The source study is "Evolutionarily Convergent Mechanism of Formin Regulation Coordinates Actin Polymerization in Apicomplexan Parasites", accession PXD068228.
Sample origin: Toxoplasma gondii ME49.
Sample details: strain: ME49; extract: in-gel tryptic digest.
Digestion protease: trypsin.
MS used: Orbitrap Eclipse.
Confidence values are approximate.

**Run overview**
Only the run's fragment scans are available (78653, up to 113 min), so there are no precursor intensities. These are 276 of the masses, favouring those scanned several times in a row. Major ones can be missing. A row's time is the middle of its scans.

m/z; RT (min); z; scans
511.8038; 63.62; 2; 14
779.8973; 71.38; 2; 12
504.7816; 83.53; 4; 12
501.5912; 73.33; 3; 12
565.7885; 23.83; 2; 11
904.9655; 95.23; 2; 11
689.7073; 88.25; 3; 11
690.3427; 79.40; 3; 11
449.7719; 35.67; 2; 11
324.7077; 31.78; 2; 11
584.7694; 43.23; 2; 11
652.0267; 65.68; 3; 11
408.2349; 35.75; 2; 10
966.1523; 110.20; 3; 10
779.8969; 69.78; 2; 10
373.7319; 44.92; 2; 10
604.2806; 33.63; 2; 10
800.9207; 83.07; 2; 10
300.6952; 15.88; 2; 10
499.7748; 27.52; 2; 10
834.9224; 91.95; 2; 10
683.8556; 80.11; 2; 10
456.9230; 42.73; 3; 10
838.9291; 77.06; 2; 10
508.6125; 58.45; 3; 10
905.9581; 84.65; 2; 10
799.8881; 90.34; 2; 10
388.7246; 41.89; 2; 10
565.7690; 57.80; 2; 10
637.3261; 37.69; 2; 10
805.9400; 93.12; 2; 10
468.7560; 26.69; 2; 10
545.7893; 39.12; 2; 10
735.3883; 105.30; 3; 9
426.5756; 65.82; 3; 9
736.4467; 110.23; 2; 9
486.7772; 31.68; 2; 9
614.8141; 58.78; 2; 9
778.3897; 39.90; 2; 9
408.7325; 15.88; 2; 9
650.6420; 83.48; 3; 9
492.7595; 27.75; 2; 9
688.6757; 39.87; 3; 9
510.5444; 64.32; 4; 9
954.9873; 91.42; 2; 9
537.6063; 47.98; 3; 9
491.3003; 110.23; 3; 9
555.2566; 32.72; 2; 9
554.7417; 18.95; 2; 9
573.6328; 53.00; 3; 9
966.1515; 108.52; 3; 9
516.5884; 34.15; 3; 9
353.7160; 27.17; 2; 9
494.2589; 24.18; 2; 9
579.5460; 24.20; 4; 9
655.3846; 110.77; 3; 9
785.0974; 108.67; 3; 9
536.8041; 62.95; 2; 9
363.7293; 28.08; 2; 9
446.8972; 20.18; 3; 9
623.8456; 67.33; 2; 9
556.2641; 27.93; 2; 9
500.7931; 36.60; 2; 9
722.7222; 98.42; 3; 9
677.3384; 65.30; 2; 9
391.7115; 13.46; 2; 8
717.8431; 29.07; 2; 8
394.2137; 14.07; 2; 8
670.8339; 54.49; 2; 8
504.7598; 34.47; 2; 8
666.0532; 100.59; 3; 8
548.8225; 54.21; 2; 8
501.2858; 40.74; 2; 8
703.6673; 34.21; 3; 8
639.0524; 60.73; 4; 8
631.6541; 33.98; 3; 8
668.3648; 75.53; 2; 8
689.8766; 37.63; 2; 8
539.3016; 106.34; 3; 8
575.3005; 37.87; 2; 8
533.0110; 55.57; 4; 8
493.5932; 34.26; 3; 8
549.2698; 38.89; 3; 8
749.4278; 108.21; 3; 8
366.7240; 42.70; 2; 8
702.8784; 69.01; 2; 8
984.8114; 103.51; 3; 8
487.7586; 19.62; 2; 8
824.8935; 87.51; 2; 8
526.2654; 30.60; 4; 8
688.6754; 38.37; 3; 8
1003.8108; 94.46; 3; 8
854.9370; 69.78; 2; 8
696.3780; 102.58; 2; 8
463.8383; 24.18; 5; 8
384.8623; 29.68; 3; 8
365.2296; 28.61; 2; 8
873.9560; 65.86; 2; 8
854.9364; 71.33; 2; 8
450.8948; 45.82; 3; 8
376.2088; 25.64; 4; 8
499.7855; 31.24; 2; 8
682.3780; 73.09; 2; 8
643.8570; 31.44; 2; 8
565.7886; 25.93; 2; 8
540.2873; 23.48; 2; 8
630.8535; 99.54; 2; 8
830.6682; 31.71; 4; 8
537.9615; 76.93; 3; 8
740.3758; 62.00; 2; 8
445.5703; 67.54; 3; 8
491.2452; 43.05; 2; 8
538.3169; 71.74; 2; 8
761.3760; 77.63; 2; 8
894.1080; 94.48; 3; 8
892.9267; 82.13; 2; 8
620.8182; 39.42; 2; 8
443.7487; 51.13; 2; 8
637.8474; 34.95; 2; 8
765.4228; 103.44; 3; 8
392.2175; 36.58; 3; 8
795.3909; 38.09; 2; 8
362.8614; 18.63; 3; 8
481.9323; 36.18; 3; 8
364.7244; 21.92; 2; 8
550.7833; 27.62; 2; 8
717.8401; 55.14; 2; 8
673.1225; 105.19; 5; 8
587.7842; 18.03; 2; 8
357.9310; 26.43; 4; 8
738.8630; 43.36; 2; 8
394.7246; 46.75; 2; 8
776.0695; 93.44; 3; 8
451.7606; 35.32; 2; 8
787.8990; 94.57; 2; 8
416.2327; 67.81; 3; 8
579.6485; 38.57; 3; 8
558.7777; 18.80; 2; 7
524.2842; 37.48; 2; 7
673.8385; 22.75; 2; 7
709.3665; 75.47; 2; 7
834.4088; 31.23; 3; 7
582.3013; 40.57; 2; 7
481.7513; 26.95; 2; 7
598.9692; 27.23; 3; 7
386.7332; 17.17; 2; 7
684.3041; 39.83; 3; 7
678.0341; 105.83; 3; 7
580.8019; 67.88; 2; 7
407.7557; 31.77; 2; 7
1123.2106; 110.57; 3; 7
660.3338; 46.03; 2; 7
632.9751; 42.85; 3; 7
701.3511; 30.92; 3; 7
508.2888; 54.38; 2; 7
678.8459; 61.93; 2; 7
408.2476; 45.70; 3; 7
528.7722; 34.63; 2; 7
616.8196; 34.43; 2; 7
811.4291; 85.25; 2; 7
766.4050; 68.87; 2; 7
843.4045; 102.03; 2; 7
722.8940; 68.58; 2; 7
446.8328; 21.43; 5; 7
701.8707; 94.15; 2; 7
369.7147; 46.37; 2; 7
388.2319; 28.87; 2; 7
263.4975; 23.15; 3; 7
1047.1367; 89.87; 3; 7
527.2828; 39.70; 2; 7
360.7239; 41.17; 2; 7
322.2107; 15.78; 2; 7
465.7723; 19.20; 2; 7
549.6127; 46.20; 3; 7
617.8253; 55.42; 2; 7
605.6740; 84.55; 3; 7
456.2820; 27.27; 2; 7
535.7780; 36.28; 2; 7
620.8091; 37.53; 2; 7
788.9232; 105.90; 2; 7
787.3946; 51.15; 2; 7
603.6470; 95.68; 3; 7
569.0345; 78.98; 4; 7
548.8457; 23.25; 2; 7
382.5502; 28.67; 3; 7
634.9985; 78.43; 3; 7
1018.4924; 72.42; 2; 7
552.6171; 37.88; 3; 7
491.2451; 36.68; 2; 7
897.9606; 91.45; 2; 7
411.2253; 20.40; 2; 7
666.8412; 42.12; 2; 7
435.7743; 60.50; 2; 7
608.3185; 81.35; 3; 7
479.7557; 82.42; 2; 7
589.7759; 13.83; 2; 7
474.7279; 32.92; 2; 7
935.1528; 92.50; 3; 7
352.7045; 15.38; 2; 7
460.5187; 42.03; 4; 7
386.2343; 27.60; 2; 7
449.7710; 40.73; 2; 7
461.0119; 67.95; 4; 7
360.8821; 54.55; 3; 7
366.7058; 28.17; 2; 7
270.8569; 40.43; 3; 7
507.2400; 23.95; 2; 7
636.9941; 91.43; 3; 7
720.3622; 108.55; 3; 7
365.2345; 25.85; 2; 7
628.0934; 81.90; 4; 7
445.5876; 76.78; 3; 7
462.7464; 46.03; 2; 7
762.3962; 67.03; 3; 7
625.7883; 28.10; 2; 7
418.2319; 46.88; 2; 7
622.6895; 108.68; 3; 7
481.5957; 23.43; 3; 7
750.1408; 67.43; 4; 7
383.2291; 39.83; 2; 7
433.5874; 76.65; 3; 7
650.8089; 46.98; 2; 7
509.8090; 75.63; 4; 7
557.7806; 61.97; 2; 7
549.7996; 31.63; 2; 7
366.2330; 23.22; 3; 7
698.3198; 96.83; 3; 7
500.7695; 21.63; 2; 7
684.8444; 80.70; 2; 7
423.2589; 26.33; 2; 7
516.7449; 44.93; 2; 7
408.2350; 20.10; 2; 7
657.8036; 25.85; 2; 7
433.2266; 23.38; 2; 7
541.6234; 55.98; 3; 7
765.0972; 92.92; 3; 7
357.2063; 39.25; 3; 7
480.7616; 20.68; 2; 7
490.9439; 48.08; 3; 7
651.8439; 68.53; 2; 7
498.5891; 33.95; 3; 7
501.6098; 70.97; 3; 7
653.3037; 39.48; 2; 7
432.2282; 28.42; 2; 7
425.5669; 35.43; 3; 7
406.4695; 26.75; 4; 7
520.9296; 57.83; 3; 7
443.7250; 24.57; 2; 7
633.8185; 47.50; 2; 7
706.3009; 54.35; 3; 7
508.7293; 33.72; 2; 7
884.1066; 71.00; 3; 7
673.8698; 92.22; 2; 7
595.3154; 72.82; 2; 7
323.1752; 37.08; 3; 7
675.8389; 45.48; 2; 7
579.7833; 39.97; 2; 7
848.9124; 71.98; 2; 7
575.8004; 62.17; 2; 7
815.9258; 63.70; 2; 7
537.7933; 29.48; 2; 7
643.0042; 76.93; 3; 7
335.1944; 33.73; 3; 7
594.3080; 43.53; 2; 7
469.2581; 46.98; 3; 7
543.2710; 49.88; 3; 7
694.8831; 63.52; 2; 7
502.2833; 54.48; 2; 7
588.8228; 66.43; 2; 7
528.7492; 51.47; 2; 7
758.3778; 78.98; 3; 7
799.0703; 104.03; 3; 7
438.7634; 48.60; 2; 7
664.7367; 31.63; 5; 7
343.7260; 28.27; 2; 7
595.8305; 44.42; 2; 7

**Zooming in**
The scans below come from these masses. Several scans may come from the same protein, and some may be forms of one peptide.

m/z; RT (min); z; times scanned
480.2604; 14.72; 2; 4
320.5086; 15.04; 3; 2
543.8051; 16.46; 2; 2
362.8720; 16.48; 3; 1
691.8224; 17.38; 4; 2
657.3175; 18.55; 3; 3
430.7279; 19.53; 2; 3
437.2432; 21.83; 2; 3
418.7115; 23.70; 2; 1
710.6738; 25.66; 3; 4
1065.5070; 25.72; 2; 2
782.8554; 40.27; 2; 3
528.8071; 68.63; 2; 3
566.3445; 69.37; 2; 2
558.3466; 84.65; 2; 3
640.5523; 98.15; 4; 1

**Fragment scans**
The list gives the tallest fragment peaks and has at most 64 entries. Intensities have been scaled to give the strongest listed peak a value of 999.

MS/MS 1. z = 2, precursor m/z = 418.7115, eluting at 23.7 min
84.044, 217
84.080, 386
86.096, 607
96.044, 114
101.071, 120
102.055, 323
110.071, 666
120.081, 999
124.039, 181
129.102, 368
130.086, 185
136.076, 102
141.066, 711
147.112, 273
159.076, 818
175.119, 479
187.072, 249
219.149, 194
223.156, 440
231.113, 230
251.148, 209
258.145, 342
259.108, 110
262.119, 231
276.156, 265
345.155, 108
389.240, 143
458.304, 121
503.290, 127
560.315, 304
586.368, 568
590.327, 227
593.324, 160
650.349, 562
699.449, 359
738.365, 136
Explained peaks: y1+ at 147.112 | y2+ at 276.156 | y3+ at 389.240 | y5+ at 593.324 | y6+ at 650.349 | b2+ at 187.072 | y1-H2O+ at 129.102 | y1-NH3+ at 130.086 | y2-H2O+ at 258.145 | a2+ at 159.076 | int. GGF at 262.119 | imm E-H2O at 84.044 | imm K-NH3 at 84.080 | imm L/I at 86.096 | imm E at 102.055 | imm F at 120.081
Best hit: GEGGFLEK 0.99
Protein: Transmembrane protein (TGRH88_030050, A0A7J6K9Q4)

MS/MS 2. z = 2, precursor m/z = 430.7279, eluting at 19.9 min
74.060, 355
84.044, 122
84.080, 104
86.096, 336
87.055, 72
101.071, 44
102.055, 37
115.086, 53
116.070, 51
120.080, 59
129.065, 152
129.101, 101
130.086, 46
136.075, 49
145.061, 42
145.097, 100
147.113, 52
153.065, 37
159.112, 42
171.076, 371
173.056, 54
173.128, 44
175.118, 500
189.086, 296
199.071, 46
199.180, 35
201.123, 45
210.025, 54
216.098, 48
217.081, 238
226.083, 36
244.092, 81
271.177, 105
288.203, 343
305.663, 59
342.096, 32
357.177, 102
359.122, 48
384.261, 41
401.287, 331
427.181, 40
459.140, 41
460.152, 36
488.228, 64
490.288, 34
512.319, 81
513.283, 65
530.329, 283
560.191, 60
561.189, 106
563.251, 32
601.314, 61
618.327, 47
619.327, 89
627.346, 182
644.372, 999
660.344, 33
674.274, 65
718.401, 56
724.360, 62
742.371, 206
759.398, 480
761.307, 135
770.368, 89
Explained peaks: y1+ at 175.118 | y2+ at 288.203 | y3+ at 401.287 | y4+ at 530.329 | y5+ at 644.372 | y6+ at 759.398 | b2+ at 217.081 | y2-NH3+ at 271.177 | y3-NH3+ at 384.261 | y4-H2O+ at 512.319 | y5-NH3+ at 627.346 | y6-NH3+ at 742.371 | b2-H2O+ at 199.071 | a1+ at 74.060 | a2+ at 189.086 | int. NE-CO at 216.098 | int. NE-H2O at 226.083 | int. NE at 244.092 | int. NEL at 357.177 | int. DNE at 359.122 | imm E-H2O at 84.044 | imm L/I at 86.096 | imm N at 87.055 | imm E at 102.055
Best hit: TDNELIR 0.99
Protein: Transmembrane protein (TGRH88_030050, A0A7J6K9Q4)

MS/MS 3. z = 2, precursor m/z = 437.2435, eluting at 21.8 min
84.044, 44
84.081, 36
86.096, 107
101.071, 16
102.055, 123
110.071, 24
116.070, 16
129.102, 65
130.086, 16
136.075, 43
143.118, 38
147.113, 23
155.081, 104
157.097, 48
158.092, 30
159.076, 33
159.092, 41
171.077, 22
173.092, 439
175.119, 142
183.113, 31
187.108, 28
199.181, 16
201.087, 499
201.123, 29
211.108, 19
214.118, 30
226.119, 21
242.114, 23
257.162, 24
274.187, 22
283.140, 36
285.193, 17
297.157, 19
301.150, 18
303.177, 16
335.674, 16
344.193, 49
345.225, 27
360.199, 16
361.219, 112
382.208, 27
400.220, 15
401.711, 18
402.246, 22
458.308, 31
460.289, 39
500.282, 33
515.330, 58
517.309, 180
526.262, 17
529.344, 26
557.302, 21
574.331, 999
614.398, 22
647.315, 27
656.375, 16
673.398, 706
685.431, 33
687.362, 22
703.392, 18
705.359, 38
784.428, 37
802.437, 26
Explained peaks: y1+ at 175.119 | y2+ at 274.187 | y3+ at 361.219 | y4+ at 460.289 | y5+ at 517.309 | y6+ at 574.331 | y7+ at 673.398 | y8+ at 802.437 | b2+ at 201.087 | y1-NH3+ at 158.092 | y2-NH3+ at 257.162 | y3-NH3+ at 344.193 | y5-NH3+ at 500.282 | y6-NH3+ at 557.302 | y7-NH3+ at 656.375 | y8-H2O+ at 784.428 | a2+ at 173.092 | int. VG-CO at 129.102 | int. VG at 157.097 | int. VS at 187.108 | int. VGG at 214.118 | imm E-H2O at 84.044 | imm E at 102.055
Best hit: AEVGGVSVR 0.99
Protein: Transmembrane protein (TGRH88_030050, A0A7J6K9Q4)
Apparently also in the isolation window: DGKPGAAGQALAVR (3+), giving b3+ at 301.150 | y3+ at 345.225 | y4+ at 458.308 | b6+ at 526.262 | y5+ at 529.344

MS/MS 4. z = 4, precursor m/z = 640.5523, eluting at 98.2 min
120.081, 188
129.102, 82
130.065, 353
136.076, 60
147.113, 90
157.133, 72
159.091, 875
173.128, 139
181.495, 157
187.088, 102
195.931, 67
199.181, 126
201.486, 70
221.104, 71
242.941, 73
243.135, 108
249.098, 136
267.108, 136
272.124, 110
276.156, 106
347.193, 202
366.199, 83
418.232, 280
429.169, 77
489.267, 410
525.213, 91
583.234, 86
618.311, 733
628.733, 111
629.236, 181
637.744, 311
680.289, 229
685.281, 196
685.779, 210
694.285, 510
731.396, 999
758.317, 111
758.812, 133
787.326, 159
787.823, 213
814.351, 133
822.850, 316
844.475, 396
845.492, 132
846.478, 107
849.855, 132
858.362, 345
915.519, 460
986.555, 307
Explained peaks: y1+ at 147.113 | y2+ at 276.156 | y3+ at 347.193 | y4+ at 418.232 | y5+ at 489.267 | y6+ at 618.311 | y7+ at 731.396 | y7++ at 366.199 | y8+ at 844.475 | y9+ at 915.519 | y10+ at 986.555 | b2+ at 267.108 | b10++ at 637.744 | b11++ at 694.285 | b12++ at 787.326 | b12+++ at 525.213 | b13++ at 822.850 | b14++ at 858.362 | y1-H2O+ at 129.102 | b2-H2O+ at 249.098 | b10-H2O++ at 628.733 | b10-NH3++ at 629.236 | b11-H2O++ at 685.281 | b11-NH3++ at 685.779 | b14-NH3++ at 849.855 | int. LE at 243.135 | int. EAA at 272.124 | imm W at 159.091 | b12++ iso1 at 787.823
Best hit: EHEEKEM[Oxidation]AC[Carbamidomethyl]NIWAALLEAAAEK 0.99
Protein: Transmembrane protein (TGRH88_030050, A0A7J6K9Q4)

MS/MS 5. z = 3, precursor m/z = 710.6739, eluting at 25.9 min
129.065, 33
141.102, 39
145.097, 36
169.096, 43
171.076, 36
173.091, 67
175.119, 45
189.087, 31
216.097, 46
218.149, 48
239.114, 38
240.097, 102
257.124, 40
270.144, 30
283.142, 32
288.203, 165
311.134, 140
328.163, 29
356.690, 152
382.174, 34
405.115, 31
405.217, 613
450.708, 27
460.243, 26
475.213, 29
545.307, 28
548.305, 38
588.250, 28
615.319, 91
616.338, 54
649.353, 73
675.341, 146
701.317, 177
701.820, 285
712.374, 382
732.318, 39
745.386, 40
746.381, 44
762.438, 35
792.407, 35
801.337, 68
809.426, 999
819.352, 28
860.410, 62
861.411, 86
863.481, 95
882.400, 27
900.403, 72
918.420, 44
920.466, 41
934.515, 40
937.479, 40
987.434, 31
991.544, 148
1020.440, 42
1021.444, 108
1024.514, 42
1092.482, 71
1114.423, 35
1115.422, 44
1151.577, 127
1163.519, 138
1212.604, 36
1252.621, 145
Explained peaks: y1+ at 175.119 | y7+ at 615.319 | y8+ at 712.374 | y8++ at 356.690 | y9+ at 809.426 | y9++ at 405.217 | y10+ at 937.479 | y11+ at 1024.514 | y13+ at 1212.604 | b2+ at 173.091 | b5+ at 475.213 | b8+ at 732.318 | b9+ at 819.352 | b10+ at 918.420 | y9-NH3+ at 792.407 | y10-NH3+ at 920.466 | y10-H2O++ at 460.243 | b9-H2O+ at 801.337 | b10-H2O+ at 900.403 | b11-H2O+ at 987.434 | a2+ at 145.097 | int. GA at 129.065 | int. ST-H2O at 171.076 | int. ST at 189.087 | int. SQ at 216.097 | int. QGA at 257.124 | int. PGGA at 283.142
Best hit: TASSQGAESVSTSQPPGGAGPTR 0.99
Protein: Transmembrane protein (TGRH88_030050, A0A7J6K9Q4)
Apparently also in the isolation window: APTC[Carbamidomethyl]GATITSSGVAK (2+), giving b2+ at 169.096 | y2+ at 218.149 | b3+ at 270.144 | y6+ at 548.305 | y7+ at 649.353 | y8+ at 762.438 | y9+ at 863.481 | y10+ at 934.515 | y11+ at 991.544 | y12+ at 1151.577 | y13+ at 1252.621

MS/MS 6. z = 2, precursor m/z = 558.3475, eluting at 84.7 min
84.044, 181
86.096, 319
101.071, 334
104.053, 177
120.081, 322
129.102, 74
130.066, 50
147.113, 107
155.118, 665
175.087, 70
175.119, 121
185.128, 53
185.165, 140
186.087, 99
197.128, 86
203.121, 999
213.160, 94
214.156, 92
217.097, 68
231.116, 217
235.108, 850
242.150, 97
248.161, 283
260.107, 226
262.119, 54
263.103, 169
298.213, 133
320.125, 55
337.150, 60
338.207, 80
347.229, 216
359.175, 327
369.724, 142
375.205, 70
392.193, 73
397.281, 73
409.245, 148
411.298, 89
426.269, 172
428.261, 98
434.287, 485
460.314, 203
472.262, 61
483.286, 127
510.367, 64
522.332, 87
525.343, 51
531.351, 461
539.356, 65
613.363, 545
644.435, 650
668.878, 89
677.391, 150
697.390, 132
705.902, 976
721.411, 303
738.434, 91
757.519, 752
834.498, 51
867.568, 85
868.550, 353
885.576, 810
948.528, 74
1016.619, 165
Explained peaks: y1+ at 147.113 | y2+ at 248.161 | y3+ at 347.229 | y4+ at 460.314 | y5+ at 531.351 | y6+ at 644.435 | y7+ at 757.519 | y8+ at 885.576 | y9+ at 1016.619 | b2+ at 231.116 | b3+ at 359.175 | b4+ at 472.262 | y1-H2O+ at 129.102 | y8-H2O+ at 867.568 | y8-NH3+ at 868.550 | y8-H2O++ at 434.287 | a2+ at 203.121 | int. IA at 185.128 | int. LV-CO at 185.165 | int. LV at 213.160 | int. QL-CO at 214.156 | int. QL at 242.150 | int. MQ at 260.107 | int. LIA at 298.213 | int. IALV at 397.281 | int. LIAL at 411.298 | int. QLIA at 426.269 | imm Q-NH3 at 84.044 | imm L/I at 86.096 | imm Q at 101.071 | imm M at 104.053
Best hit: VMQLIALVTK 0.99
Protein: Transmembrane protein (TGRH88_030050, A0A7J6K9Q4)

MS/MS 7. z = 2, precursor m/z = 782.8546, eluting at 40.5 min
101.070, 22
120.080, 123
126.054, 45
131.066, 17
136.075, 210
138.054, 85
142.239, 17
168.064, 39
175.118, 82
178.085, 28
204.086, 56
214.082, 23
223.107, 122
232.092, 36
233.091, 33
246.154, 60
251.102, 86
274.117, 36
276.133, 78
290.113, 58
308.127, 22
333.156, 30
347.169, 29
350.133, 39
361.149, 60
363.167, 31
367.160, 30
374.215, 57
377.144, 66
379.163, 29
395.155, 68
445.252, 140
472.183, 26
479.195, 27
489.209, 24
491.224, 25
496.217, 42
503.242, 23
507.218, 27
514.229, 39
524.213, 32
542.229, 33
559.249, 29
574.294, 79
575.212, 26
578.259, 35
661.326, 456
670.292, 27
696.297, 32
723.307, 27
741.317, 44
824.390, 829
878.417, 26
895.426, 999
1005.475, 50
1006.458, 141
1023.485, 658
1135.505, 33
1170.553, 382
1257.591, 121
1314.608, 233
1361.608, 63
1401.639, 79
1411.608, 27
Explained peaks: y1+ at 175.118 | y2+ at 246.154 | y3+ at 374.215 | y4+ at 445.252 | y5+ at 574.294 | y6+ at 661.326 | y7+ at 824.390 | y8+ at 895.426 | y9+ at 1023.485 | y10+ at 1170.553 | y11+ at 1257.591 | y12+ at 1314.608 | y13+ at 1401.639 | b2+ at 251.102 | b3+ at 308.127 | b4+ at 395.155 | b5+ at 542.229 | b6+ at 670.292 | b7+ at 741.317 | y9-H2O+ at 1005.475 | y9-NH3+ at 1006.458 | y9-H2O++ at 503.242 | b2-H2O+ at 233.091 | b3-H2O+ at 290.113 | b4-H2O+ at 377.144 | b5-H2O+ at 524.213 | b7-H2O+ at 723.307 | a2+ at 223.107 | a4+ at 367.160 | a5+ at 514.229 | int. SGS-H2O at 214.082 | int. SGS at 232.092 | int. FQ at 276.133 | int. FQA at 347.169 | int. SFQ at 363.167 | int. SGSF at 379.163 | imm Q at 101.070 | imm F at 120.080 | imm Y at 136.075
Best hit: YSGSFQAYSEAQAR 0.99
Protein: Transmembrane protein (TGRH88_030050, A0A7J6K9Q4)

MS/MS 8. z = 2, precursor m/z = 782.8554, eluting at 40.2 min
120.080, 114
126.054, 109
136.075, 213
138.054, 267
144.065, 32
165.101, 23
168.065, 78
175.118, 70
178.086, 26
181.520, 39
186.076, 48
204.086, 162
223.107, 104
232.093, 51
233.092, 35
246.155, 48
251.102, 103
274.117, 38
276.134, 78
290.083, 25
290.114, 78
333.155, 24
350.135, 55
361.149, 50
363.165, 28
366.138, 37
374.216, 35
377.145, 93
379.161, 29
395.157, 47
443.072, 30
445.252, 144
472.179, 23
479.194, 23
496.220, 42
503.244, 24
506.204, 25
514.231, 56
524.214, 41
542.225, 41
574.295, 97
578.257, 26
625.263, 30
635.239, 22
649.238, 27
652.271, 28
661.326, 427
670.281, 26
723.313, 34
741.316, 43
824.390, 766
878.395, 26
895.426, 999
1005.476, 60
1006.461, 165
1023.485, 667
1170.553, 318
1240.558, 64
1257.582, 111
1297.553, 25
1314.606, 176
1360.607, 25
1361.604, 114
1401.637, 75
The same precursor as scan 7 and at about the same time. The peaks in common include scan 7's y6+, y7+, y8+, y9+, y10+, y11+, y12+ and y13+.
Explained peaks: y1+ at 175.118 | y2+ at 246.155 | y3+ at 374.216 | y4+ at 445.252 | y5+ at 574.295 | y6+ at 661.326 | y7+ at 824.390 | y8+ at 895.426 | y9+ at 1023.485 | y10+ at 1170.553 | y11+ at 1257.582 | y12+ at 1314.606 | y13+ at 1401.637 | b2+ at 251.102 | b4+ at 395.157 | b5+ at 542.225 | b6+ at 670.281 | b7+ at 741.316 | y8-NH3+ at 878.395 | y9-H2O+ at 1005.476 | y9-NH3+ at 1006.461 | y9-H2O++ at 503.244 | y11-NH3+ at 1240.558 | b2-H2O+ at 233.092 | b3-H2O+ at 290.114 | b4-H2O+ at 377.145 | b5-H2O+ at 524.214 | b6-H2O+ at 652.271 | b7-H2O+ at 723.313 | a2+ at 223.107 | a5+ at 514.231 | int. SGS at 232.093 | int. FQ at 276.134 | int. SFQ at 363.165 | int. SGSF at 379.161 | imm F at 120.080 | imm Y at 136.075
Best hit: YSGSFQAYSEAQAR 0.99
Protein: Transmembrane protein (TGRH88_030050, A0A7J6K9Q4)

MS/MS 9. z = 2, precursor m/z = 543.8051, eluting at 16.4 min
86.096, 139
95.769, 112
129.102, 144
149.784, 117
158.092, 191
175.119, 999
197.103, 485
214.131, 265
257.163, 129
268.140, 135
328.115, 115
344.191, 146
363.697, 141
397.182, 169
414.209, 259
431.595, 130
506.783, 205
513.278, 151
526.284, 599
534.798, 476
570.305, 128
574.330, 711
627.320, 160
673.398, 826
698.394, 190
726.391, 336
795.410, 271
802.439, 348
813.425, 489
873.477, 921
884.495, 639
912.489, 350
Compared with scan 3, the neutral mass is about 213.12 Da heavier. Recurring here: scan 3's y1+, y6+, y7+ and y8+. Moved by the same mass: scan 3's b2+ to 414.209 (b4+ here).
Explained peaks: y1+ at 175.119 | y6+ at 574.330 | y7+ at 673.398 | y8+ at 802.439 | y9+ at 873.477 | b2+ at 214.131 | b4+ at 414.209 | b5+ at 513.278 | b6+ at 570.305 | b7+ at 627.320 | b8+ at 726.391 | b8++ at 363.697 | b9+ at 813.425 | b10+ at 912.489 | y1-NH3+ at 158.092 | y2-NH3+ at 257.163 | y3-NH3+ at 344.191 | y10-NH3++ at 506.783 | b2-NH3+ at 197.103 | b3-NH3+ at 268.140 | b4-NH3+ at 397.182 | b9-H2O+ at 795.410 | a8+ at 698.394 | a10+ at 884.495 | precursor-H2O++ at 534.798
Best hit: GRAEVGGVSVR 0.99
Protein: Transmembrane protein (TGRH88_030050, A0A7J6K9Q4)

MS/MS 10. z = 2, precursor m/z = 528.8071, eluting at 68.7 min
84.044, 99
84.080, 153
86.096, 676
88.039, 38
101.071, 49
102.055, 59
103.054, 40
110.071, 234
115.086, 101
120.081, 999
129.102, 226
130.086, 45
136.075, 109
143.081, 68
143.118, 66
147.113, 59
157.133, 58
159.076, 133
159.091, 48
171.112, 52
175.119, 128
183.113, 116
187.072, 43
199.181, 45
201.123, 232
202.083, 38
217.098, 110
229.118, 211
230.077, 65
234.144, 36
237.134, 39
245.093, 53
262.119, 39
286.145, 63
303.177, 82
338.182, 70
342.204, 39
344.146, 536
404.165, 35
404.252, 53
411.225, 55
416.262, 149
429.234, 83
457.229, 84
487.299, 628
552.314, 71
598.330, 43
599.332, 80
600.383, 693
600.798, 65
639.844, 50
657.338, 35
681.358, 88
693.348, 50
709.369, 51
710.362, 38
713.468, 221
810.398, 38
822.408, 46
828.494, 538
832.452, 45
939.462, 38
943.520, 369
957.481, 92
Explained peaks: y1+ at 175.119 | y2+ at 303.177 | y3+ at 416.262 | y4+ at 487.299 | y5+ at 600.383 | y6+ at 713.468 | y7+ at 828.494 | y8+ at 943.520 | b2+ at 229.118 | b3+ at 344.146 | b4+ at 457.229 | a2+ at 201.123 | a4+ at 429.234 | int. DLL at 342.204 | imm Q-NH3 at 84.044 | imm L/I at 86.096 | imm D at 88.039 | imm Q at 101.071
Best hit: LDDLLALQR 0.99
Protein: Transmembrane protein (TGRH88_030050, A0A7J6K9Q4)

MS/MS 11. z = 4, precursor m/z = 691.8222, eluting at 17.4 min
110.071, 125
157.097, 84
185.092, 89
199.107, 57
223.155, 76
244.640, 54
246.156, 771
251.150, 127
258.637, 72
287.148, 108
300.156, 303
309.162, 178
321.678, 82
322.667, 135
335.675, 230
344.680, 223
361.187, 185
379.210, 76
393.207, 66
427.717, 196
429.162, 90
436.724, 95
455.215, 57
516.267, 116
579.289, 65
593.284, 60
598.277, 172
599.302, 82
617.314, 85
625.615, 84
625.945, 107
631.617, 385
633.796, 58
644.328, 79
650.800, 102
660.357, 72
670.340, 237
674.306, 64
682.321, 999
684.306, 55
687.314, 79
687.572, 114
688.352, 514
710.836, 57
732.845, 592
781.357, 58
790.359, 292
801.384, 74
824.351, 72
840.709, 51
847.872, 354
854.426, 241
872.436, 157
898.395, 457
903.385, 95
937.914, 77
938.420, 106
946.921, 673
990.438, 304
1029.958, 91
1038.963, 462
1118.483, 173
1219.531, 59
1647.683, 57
Explained peaks: y2+ at 246.156 | y3+ at 361.187 | y6+ at 684.306 | y10++ at 598.277 | y11++ at 633.796 | y12++ at 682.321 | y12+++ at 455.215 | y13++ at 732.845 | y14++ at 790.359 | y15++ at 847.872 | y16++ at 898.395 | y17++ at 946.921 | y17+++ at 631.617 | y18++ at 990.438 | y19++ at 1038.963 | b2+ at 251.150 | b3+ at 379.210 | b4+ at 516.267 | b4++ at 258.637 | b5+ at 617.314 | b5++ at 309.162 | b6+ at 688.352 | b6++ at 344.680 | b7++ at 393.207 | b8+ at 872.436 | b8++ at 436.724 | b11++ at 593.284 | b12++ at 650.800 | y14-H2O++ at 781.357 | y17-H2O++ at 937.914 | y19-H2O++ at 1029.958 | b5-H2O+ at 599.302 | b5-H2O++ at 300.156 | b6-H2O+ at 670.340 | b6-H2O++ at 335.675 | b8-H2O+ at 854.426 | b8-H2O++ at 427.717 | a2+ at 223.155 | a6+ at 660.357 | precursor-H2O++++ at 687.314 | precursor-NH3++++ at 687.572 | int. PS-CO at 157.097 | int. PS at 185.092 | int. PT at 199.107 | int. PTDD at 429.162 | imm H at 110.071 | y17-H2O++ iso1 at 938.420
Best hit: HLQHTAPSPTDDTPAPEREHADDAR 0.99
Protein: Transmembrane protein (TGRH88_030050, A0A7J6K9Q4)

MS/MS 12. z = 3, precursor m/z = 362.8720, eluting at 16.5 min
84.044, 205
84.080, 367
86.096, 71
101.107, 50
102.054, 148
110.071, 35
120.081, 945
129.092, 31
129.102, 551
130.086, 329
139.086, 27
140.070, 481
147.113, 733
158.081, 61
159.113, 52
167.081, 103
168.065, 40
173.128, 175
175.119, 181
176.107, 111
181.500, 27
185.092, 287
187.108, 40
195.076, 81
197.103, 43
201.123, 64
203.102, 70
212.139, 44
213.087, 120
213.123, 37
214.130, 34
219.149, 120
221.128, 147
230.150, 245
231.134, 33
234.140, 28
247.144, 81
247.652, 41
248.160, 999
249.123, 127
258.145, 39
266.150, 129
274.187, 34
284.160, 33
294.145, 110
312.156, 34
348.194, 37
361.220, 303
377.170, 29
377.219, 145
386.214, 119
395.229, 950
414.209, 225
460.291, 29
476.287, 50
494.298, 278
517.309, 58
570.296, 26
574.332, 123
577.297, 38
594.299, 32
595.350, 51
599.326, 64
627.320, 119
Same neutral mass as scan 9, in a different charge state and at about the same time. Recurring here: scan 9's b2+, b4+, b6+, b7+, y1+ and y6+.
Explained peaks: y1+ at 175.119 | y2+ at 274.187 | y3+ at 361.220 | y4+ at 460.291 | y5+ at 517.309 | y6+ at 574.332 | b2+ at 214.130 | b4+ at 414.209 | b6+ at 570.296 | b7+ at 627.320 | b2-NH3+ at 197.103 | a4+ at 386.214 | a7+ at 599.326 | imm E-H2O at 84.044 | imm E at 102.054
Best hit: GRAEVGGVSVR 0.90
Protein: Transmembrane protein (TGRH88_030050, A0A7J6K9Q4)

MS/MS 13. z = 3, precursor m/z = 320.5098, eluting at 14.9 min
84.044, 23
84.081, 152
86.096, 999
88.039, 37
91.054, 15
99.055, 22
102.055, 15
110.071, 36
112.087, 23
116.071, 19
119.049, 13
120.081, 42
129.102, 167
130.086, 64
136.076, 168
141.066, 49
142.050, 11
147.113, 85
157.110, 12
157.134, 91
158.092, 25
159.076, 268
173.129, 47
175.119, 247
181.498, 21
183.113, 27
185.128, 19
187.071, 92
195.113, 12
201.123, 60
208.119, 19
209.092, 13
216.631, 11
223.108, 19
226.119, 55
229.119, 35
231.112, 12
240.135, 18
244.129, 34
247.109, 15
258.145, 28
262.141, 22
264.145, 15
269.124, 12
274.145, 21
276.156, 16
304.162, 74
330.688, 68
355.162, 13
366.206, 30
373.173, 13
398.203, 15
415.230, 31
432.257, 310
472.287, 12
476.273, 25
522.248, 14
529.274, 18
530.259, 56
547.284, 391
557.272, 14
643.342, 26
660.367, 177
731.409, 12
Explained peaks: y1+ at 175.119 | y2+ at 304.162 | y3+ at 432.257 | y3++ at 216.631 | y4+ at 547.284 | y4++ at 274.145 | y5+ at 660.367 | y5++ at 330.688 | y6+ at 731.409 | y6++ at 366.206 | b2+ at 229.119 | y1-H2O+ at 157.110 | y1-NH3+ at 158.092 | y3-NH3+ at 415.230 | y3-NH3++ at 208.119 | y4-H2O+ at 529.274 | y4-NH3+ at 530.259 | y5-NH3+ at 643.342 | a2+ at 201.123 | int. AL-CO at 157.134 | int. DA-CO at 159.076 | int. AL at 185.128 | int. DA at 187.071 | int. KE-H2O at 240.135 | int. DK at 244.129 | int. KE at 258.145 | int. DKE-H2O at 355.162 | int. DKE at 373.173 | imm E-H2O at 84.044 | imm K-NH3 at 84.081 | imm L/I at 86.096 | imm D at 88.039 | imm E at 102.055 | imm R-NH3 at 112.087
Best hit: IDALDKER 0.99
Protein: Transmembrane protein (TGRH88_030050, A0A7J6K9Q4)

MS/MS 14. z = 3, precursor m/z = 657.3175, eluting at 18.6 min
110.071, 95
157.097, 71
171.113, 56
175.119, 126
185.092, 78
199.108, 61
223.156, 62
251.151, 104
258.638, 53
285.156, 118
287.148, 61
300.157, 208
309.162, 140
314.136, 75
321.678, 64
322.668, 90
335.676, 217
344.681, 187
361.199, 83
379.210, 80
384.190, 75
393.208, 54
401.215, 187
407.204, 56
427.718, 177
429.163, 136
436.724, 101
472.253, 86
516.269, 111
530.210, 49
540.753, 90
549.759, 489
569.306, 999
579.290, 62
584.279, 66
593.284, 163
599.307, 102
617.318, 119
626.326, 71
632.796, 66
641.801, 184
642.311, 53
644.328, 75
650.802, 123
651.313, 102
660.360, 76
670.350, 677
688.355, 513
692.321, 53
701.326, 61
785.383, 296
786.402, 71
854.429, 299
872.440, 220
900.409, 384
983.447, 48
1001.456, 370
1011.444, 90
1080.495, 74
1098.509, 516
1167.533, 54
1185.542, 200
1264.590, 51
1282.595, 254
Against scan 11, the neutral mass is about 794.33 Da lighter. Recurring here: scan 11's b5++, b6+, b6++, b7++, b8+, b8++, b11++ and b12++. Shifted by that mass, divided by the ion's charge: scan 11's y12++ to 285.156 (y5++ here), y17++ to 549.759 (y10++ here), y19++ to 641.801 (y12++ here).
Explained peaks: y1+ at 175.119 | y3+ at 401.215 | y4+ at 472.253 | y5+ at 569.306 | y5++ at 285.156 | y6+ at 670.350 | y7+ at 785.383 | y8+ at 900.409 | y9+ at 1001.456 | y10+ at 1098.509 | y10++ at 549.759 | y12+ at 1282.595 | y12++ at 641.801 | b2+ at 251.151 | b3+ at 379.210 | b4+ at 516.269 | b4++ at 258.638 | b5+ at 617.318 | b5++ at 309.162 | b6+ at 688.355 | b6++ at 344.681 | b7++ at 393.208 | b8+ at 872.440 | b8++ at 436.724 | b11++ at 593.284 | b12++ at 650.802 | b13++ at 701.326 | y3-NH3+ at 384.190 | y9-H2O+ at 983.447 | y10-H2O+ at 1080.495 | y10-H2O++ at 540.753 | y12-H2O+ at 1264.590 | y12-H2O++ at 632.796 | b3-H2O+ at 361.199 | b5-H2O+ at 599.307 | b5-H2O++ at 300.157 | b8-H2O+ at 854.429 | b8-H2O++ at 427.718 | b11-H2O++ at 584.279 | b13-H2O++ at 692.321 | a2+ at 223.156 | a6+ at 660.360 | precursor-H2O+++ at 651.313 | int. PS-CO at 157.097 | int. PT-CO at 171.113 | int. PS at 185.092 | int. PT at 199.108 | int. PTD at 314.136 | int. HTAP at 407.204 | int. PTDD at 429.163 | int. PTDDT at 530.210 | imm H at 110.071
Best hit: HLQHTAPSPTDDTPAPER 0.99
Protein: Transmembrane protein (TGRH88_030050, A0A7J6K9Q4)

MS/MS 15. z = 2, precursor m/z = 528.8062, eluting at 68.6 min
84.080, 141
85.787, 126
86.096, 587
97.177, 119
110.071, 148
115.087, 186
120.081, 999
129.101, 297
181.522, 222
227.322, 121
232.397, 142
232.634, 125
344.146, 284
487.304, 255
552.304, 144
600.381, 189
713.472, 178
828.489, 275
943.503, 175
Same precursor as scan 10 and at about the same time. The peaks in common include scan 10's b3+, y4+, y5+, y6+, y7+ and y8+.
Explained peaks: y4+ at 487.304 | y5+ at 600.381 | y6+ at 713.472 | y7+ at 828.489 | y8+ at 943.503 | b3+ at 344.146 | b5-H2O+ at 552.304 | imm L/I at 86.096
Best hit: LDDLLALQR 0.99
Protein: Transmembrane protein (TGRH88_030050, A0A7J6K9Q4)

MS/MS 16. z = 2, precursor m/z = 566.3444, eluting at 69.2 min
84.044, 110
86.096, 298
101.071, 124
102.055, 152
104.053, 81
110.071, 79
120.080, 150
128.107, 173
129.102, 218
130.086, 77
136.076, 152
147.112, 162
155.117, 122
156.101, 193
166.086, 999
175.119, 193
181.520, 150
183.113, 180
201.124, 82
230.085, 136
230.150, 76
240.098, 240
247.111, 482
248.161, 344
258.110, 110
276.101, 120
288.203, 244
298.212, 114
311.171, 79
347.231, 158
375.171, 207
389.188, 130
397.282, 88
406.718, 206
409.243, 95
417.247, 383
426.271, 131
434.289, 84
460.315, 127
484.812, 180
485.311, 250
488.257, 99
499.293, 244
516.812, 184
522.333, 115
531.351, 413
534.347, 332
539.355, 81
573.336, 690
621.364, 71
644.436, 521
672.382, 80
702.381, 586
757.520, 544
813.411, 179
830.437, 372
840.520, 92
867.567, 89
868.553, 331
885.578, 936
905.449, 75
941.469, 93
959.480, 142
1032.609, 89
Against scan 6, the neutral mass is about 15.99 Da heavier. Recurring here: that scan's y1+, y2+, y3+, y4+, y5+, y6+, y7+ and y8+. Shifted by that mass: that scan's b2+ to 247.111, b3+ to 375.171, b4+ to 488.257, y9+ to 1032.609.
Explained peaks: y1+ at 147.112 | y2+ at 248.161 | y3+ at 347.231 | y4+ at 460.315 | y5+ at 531.351 | y6+ at 644.436 | y7+ at 757.520 | y8+ at 885.578 | y9+ at 1032.609 | y9++ at 516.812 | b2+ at 247.111 | b3+ at 375.171 | b4+ at 488.257 | b6+ at 672.382 | y1-H2O+ at 129.102 | y1-NH3+ at 130.086 | y2-H2O+ at 230.150 | y8-H2O+ at 867.567 | y8-NH3+ at 868.553 | y8-H2O++ at 434.289 | y9-CH4SO++ at 484.812 | b2-CH4SO+ at 183.113 | b3-CH4SO+ at 311.171 | precursor-CH4SO++ at 534.347 | int. LIA at 298.212 | int. M[Oxidation]QL at 389.188 | int. IALV at 397.282 | int. QLIA at 426.271 | imm Q-NH3 at 84.044 | imm L/I at 86.096 | imm Q at 101.071 | imm M at 104.053
Best hit: VM[Oxidation]QLIALVTK 0.99
Protein: Transmembrane protein (TGRH88_030050, A0A7J6K9Q4)

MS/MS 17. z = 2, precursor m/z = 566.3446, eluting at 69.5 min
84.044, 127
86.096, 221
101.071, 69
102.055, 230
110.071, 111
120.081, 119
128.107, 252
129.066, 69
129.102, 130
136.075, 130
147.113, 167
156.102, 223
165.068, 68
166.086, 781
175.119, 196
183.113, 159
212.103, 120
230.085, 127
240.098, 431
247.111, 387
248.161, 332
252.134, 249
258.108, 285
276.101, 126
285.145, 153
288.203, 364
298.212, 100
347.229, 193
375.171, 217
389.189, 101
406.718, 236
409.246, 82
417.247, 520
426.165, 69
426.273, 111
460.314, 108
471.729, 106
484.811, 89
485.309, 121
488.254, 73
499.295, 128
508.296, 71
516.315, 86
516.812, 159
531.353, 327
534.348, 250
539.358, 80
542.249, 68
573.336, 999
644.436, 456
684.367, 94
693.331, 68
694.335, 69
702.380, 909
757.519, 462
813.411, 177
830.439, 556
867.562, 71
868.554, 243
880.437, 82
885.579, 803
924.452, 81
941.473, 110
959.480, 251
Same precursor as scan 16 and at about the same time. Shared peaks include that scan's y2+, y3+, y4+, y5+, y6+, y7+, y8+ and y9++.
Explained peaks: y1+ at 147.113 | y2+ at 248.161 | y3+ at 347.229 | y4+ at 460.314 | y5+ at 531.353 | y6+ at 644.436 | y7+ at 757.519 | y8+ at 885.579 | y9++ at 516.812 | b2+ at 247.111 | b3+ at 375.171 | b4+ at 488.254 | y1-H2O+ at 129.102 | y8-H2O+ at 867.562 | y8-NH3+ at 868.554 | y9-CH4SO++ at 484.811 | y9-NH3++ at 508.296 | b2-CH4SO+ at 183.113 | precursor-CH4SO++ at 534.348 | int. LIA at 298.212 | int. M[Oxidation]QL at 389.189 | int. QLIA at 426.273 | imm Q-NH3 at 84.044 | imm L/I at 86.096 | imm Q at 101.071
Best hit: VM[Oxidation]QLIALVTK 0.99
Protein: Transmembrane protein (TGRH88_030050, A0A7J6K9Q4)

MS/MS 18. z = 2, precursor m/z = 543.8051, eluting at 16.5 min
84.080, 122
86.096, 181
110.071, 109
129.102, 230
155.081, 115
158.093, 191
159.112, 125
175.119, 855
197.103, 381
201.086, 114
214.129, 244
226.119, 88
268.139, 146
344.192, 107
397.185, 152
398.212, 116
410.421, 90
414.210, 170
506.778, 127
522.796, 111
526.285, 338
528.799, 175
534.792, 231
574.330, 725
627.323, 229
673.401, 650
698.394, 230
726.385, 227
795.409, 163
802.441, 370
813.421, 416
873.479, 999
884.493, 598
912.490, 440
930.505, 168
Same precursor as scan 9 and at about the same time. Recurring here: that scan's b8+, b9+, b10+, y1+, y6+, y7+, y8+ and y9+.
Explained peaks: y1+ at 175.119 | y6+ at 574.330 | y7+ at 673.401 | y8+ at 802.441 | y9+ at 873.479 | b2+ at 214.129 | b4+ at 414.210 | b7+ at 627.323 | b8+ at 726.385 | b9+ at 813.421 | b10+ at 912.490 | y1-NH3+ at 158.093 | y3-NH3+ at 344.192 | y10-NH3++ at 506.778 | b2-NH3+ at 197.103 | b3-NH3+ at 268.139 | b4-NH3+ at 397.185 | b9-H2O+ at 795.409 | b9-H2O++ at 398.212 | a8+ at 698.394 | a10+ at 884.493 | int. AE at 201.086
Best hit: GRAEVGGVSVR 0.99
Protein: Transmembrane protein (TGRH88_030050, A0A7J6K9Q4)

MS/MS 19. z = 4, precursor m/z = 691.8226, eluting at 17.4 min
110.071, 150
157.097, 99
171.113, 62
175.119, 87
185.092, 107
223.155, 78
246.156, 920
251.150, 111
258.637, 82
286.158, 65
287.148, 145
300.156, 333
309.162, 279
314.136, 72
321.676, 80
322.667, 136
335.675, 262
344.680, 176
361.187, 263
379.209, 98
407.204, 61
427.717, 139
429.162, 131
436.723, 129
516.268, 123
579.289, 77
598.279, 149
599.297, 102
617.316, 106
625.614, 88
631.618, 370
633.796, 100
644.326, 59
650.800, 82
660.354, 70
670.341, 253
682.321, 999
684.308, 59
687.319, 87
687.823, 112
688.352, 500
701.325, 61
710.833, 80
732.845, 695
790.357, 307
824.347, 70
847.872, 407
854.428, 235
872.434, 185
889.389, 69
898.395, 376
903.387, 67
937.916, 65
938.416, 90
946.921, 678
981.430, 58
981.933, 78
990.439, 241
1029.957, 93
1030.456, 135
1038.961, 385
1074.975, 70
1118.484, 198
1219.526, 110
The same precursor as scan 11 and at about the same time. The peaks in common include that scan's y13++, y14++, y15++, y16++, y17++, y17+++, y18++ and y19++.
Explained peaks: y1+ at 175.119 | y2+ at 246.156 | y3+ at 361.187 | y6+ at 684.308 | y10++ at 598.279 | y11++ at 633.796 | y12++ at 682.321 | y13++ at 732.845 | y14++ at 790.357 | y15++ at 847.872 | y16++ at 898.395 | y17++ at 946.921 | y17+++ at 631.618 | y18++ at 990.439 | y19++ at 1038.961 | b2+ at 251.150 | b3+ at 379.209 | b4+ at 516.268 | b4++ at 258.637 | b5+ at 617.316 | b5++ at 309.162 | b6+ at 688.352 | b6++ at 344.680 | b8+ at 872.434 | b8++ at 436.723 | b12++ at 650.800 | b13++ at 701.325 | y16-H2O++ at 889.389 | y17-H2O++ at 937.916 | y17-NH3++ at 938.416 | y18-H2O++ at 981.430 | y18-NH3++ at 981.933 | y19-H2O++ at 1029.957 | y19-NH3++ at 1030.456 | b5-H2O++ at 300.156 | b6-H2O+ at 670.341 | b6-H2O++ at 335.675 | b8-H2O+ at 854.428 | b8-H2O++ at 427.717 | a2+ at 223.155 | a6+ at 660.354 | precursor-H2O++++ at 687.319 | int. PS-CO at 157.097 | int. PS at 185.092 | int. PTD at 314.136 | int. HTAP at 407.204 | int. PTDD at 429.162 | imm H at 110.071
Best hit: HLQHTAPSPTDDTPAPEREHADDAR 0.99
Protein: Transmembrane protein (TGRH88_030050, A0A7J6K9Q4)

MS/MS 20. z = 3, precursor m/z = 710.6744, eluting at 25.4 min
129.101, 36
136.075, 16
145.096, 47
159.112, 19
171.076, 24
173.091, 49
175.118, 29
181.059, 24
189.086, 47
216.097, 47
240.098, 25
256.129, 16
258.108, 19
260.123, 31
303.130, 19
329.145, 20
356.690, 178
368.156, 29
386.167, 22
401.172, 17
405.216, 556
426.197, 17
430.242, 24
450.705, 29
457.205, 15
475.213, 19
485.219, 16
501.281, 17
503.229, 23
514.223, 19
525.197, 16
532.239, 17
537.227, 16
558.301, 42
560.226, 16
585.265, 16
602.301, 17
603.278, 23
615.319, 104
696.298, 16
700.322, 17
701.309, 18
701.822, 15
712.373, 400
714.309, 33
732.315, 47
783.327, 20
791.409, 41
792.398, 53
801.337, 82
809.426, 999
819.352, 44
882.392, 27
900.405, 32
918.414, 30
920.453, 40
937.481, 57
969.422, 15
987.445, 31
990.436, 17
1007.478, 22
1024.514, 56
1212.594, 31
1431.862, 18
The same precursor as scan 5. The peaks in common include that scan's y7+, y8+, y8++, y9+, y9++, y10+, y11+ and y13+.
Explained peaks: y1+ at 175.118 | y4+ at 430.242 | y5+ at 501.281 | y6+ at 558.301 | y7+ at 615.319 | y8+ at 712.373 | y8++ at 356.690 | y9+ at 809.426 | y9++ at 405.216 | y10+ at 937.481 | y11+ at 1024.514 | y13+ at 1212.594 | b2+ at 173.091 | b3+ at 260.123 | b5+ at 475.213 | b6+ at 532.239 | b7+ at 603.278 | b8+ at 732.315 | b9+ at 819.352 | b10+ at 918.414 | y9-H2O+ at 791.409 | y9-NH3+ at 792.398 | y10-NH3+ at 920.453 | y11-NH3+ at 1007.478 | b4-H2O+ at 329.145 | b5-H2O+ at 457.205 | b6-H2O+ at 514.223 | b7-H2O+ at 585.265 | b8-H2O+ at 714.309 | b9-H2O+ at 801.337 | b10-H2O+ at 900.405 | b11-H2O+ at 987.445 | a2+ at 145.096 | int. ST-H2O at 171.076 | int. ST at 189.086 | int. SQ at 216.097 | int. GAE-H2O at 240.098 | int. GPT at 256.129 | int. GAE at 258.108 | int. SSQ at 303.130 | int. QGAE at 386.167
Best hit: TASSQGAESVSTSQPPGGAGPTR 0.99
Protein: Transmembrane protein (TGRH88_030050, A0A7J6K9Q4)

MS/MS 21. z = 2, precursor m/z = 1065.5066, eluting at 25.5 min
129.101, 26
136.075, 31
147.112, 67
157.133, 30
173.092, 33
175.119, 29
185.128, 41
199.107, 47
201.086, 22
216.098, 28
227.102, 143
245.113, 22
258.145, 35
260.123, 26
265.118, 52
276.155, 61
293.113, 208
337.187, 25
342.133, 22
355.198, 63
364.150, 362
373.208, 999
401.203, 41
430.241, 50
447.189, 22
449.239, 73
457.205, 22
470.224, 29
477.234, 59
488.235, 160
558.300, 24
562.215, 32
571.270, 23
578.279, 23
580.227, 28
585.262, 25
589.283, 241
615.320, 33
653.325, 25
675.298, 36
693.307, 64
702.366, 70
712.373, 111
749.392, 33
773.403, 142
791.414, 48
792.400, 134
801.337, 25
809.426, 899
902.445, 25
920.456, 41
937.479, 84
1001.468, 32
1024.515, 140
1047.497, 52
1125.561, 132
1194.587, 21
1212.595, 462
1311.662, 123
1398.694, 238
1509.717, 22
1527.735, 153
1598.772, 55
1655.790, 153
The same neutral mass as scan 5, at another charge and at about the same time. Recurring here: scan 5's b2+, y1+, y7+, y8+, y9+, y10+, y11+ and y13+.
Explained peaks: y1+ at 175.119 | y4+ at 430.241 | y6+ at 558.300 | y7+ at 615.320 | y8+ at 712.373 | y9+ at 809.426 | y10+ at 937.479 | y11+ at 1024.515 | y12+ at 1125.561 | y13+ at 1212.595 | y14+ at 1311.662 | y15+ at 1398.694 | y16+ at 1527.735 | y17+ at 1598.772 | y18+ at 1655.790 | b2+ at 173.092 | b3+ at 260.123 | y9-H2O+ at 791.414 | y9-NH3+ at 792.400 | y10-NH3+ at 920.456 | y13-H2O+ at 1194.587 | y16-H2O+ at 1509.717 | b5-H2O+ at 457.205 | b7-H2O+ at 585.262 | b9-H2O+ at 801.337 | int. PT at 199.107 | int. AE at 201.086 | int. SQ at 216.098
Best hit: TASSQGAESVSTSQPPGGAGPTR 0.99
Protein: Transmembrane protein (TGRH88_030050, A0A7J6K9Q4)

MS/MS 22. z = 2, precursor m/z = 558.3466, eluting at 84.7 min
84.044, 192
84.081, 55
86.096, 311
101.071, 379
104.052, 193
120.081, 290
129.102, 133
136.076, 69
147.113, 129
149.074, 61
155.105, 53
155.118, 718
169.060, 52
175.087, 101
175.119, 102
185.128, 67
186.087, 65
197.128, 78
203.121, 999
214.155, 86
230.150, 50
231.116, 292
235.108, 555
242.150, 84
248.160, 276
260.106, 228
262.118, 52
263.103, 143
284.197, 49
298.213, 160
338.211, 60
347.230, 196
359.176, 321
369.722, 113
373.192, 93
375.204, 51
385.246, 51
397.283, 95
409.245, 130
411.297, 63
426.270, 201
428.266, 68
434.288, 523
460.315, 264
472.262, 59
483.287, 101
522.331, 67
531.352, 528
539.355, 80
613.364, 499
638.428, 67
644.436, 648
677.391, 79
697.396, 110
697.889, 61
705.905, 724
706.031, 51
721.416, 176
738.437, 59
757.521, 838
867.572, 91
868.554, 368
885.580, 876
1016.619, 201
Same precursor as scan 6 and at about the same time. Recurring here: scan 6's y2+, y3+, y4+, y5+, y6+, y7+, y8+ and y9+.
Explained peaks: y1+ at 147.113 | y2+ at 248.160 | y3+ at 347.230 | y4+ at 460.315 | y5+ at 531.352 | y6+ at 644.436 | y7+ at 757.521 | y8+ at 885.580 | y9+ at 1016.619 | b2+ at 231.116 | b3+ at 359.176 | b4+ at 472.262 | y1-H2O+ at 129.102 | y2-H2O+ at 230.150 | y8-H2O+ at 867.572 | y8-NH3+ at 868.554 | y8-H2O++ at 434.288 | a2+ at 203.121 | int. IA at 185.128 | int. QL-CO at 214.155 | int. QL at 242.150 | int. MQ at 260.106 | int. ALV at 284.197 | int. LIA at 298.213 | int. MQL at 373.192 | int. ALVT at 385.246 | int. IALV at 397.283 | int. LIAL at 411.297 | int. QLIA at 426.270 | imm Q-NH3 at 84.044 | imm K-NH3 at 84.081 | imm L/I at 86.096 | imm Q at 101.071 | imm M at 104.052
Best hit: VMQLIALVTK 0.99
Protein: Transmembrane protein (TGRH88_030050, A0A7J6K9Q4)

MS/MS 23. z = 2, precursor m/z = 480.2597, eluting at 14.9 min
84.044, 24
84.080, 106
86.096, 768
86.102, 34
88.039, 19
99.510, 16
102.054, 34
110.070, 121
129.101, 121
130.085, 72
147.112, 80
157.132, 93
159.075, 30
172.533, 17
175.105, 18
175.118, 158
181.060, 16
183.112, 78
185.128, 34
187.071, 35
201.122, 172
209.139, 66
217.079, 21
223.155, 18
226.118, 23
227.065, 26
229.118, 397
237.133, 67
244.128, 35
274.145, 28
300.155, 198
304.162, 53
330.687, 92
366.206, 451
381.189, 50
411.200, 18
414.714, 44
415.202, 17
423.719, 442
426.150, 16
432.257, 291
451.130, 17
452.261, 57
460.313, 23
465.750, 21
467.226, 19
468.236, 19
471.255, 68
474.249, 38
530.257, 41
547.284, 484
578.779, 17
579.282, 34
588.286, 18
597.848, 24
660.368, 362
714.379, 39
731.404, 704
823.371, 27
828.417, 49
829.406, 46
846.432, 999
Same neutral mass as scan 13, at another charge and at about the same time. Shared peaks include scan 13's y2+, y3+, y4+, y4++, y5+, y5++, y6+ and y6++.
Explained peaks: y1+ at 175.118 | y2+ at 304.162 | y3+ at 432.257 | y4+ at 547.284 | y4++ at 274.145 | y5+ at 660.368 | y5++ at 330.687 | y6+ at 731.404 | y6++ at 366.206 | y7+ at 846.432 | y7++ at 423.719 | b2+ at 229.118 | b3+ at 300.155 | y4-NH3+ at 530.257 | y6-NH3+ at 714.379 | y7-H2O+ at 828.417 | y7-NH3+ at 829.406 | y7-H2O++ at 414.714 | y7-NH3++ at 415.202 | a2+ at 201.122 | precursor-H2O++ at 471.255 | int. AL-CO at 157.132 | int. DA-CO at 159.075 | int. AL at 185.128 | int. DA at 187.071 | int. DK at 244.128 | imm E-H2O at 84.044 | imm K-NH3 at 84.080 | imm L/I at 86.096 | imm D at 88.039 | imm E at 102.054
Best hit: IDALDKER 0.99
Protein: Transmembrane protein (TGRH88_030050, A0A7J6K9Q4)

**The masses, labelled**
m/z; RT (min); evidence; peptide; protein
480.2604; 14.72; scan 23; IDALDKER; Transmembrane protein (A0A7J6K9Q4)
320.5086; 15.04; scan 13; IDALDKER; Transmembrane protein (A0A7J6K9Q4)
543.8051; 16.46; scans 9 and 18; GRAEVGGVSVR; Transmembrane protein (A0A7J6K9Q4)
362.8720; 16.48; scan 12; GRAEVGGVSVR; Transmembrane protein (A0A7J6K9Q4)
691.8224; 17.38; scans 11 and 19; HLQHTAPSPTDDTPAPEREHADDAR; Transmembrane protein (A0A7J6K9Q4)
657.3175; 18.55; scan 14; HLQHTAPSPTDDTPAPER; Transmembrane protein (A0A7J6K9Q4)
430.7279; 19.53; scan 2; TDNELIR; Transmembrane protein (A0A7J6K9Q4)
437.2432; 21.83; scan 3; AEVGGVSVR; Transmembrane protein (A0A7J6K9Q4)
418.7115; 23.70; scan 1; GEGGFLEK; Transmembrane protein (A0A7J6K9Q4)
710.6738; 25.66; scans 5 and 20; TASSQGAESVSTSQPPGGAGPTR; Transmembrane protein (A0A7J6K9Q4)
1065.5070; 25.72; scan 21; TASSQGAESVSTSQPPGGAGPTR; Transmembrane protein (A0A7J6K9Q4)
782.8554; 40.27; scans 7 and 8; YSGSFQAYSEAQAR; Transmembrane protein (A0A7J6K9Q4)
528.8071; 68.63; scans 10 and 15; LDDLLALQR; Transmembrane protein (A0A7J6K9Q4)
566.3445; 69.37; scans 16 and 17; VM[Oxidation]QLIALVTK; Transmembrane protein (A0A7J6K9Q4)
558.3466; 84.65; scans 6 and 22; VMQLIALVTK; Transmembrane protein (A0A7J6K9Q4)
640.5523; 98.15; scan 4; EHEEKEM[Oxidation]AC[Carbamidomethyl]NIWAALLEAAAEK; Transmembrane protein (A0A7J6K9Q4)

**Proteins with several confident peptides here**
- Scans 1, 2, 3, 4, 5, 6, 7, 8, 9, 10, 11, 12, 13, 14, 15, 16, 17, 18, 19, 20, 21, 22 and 23: 12 peptides of Transmembrane protein (TGRH88_030050, A0A7J6K9Q4). These scans cover residues 92-100, 112-125, 144-173, 196-254 and 266-290 of its 780 residues.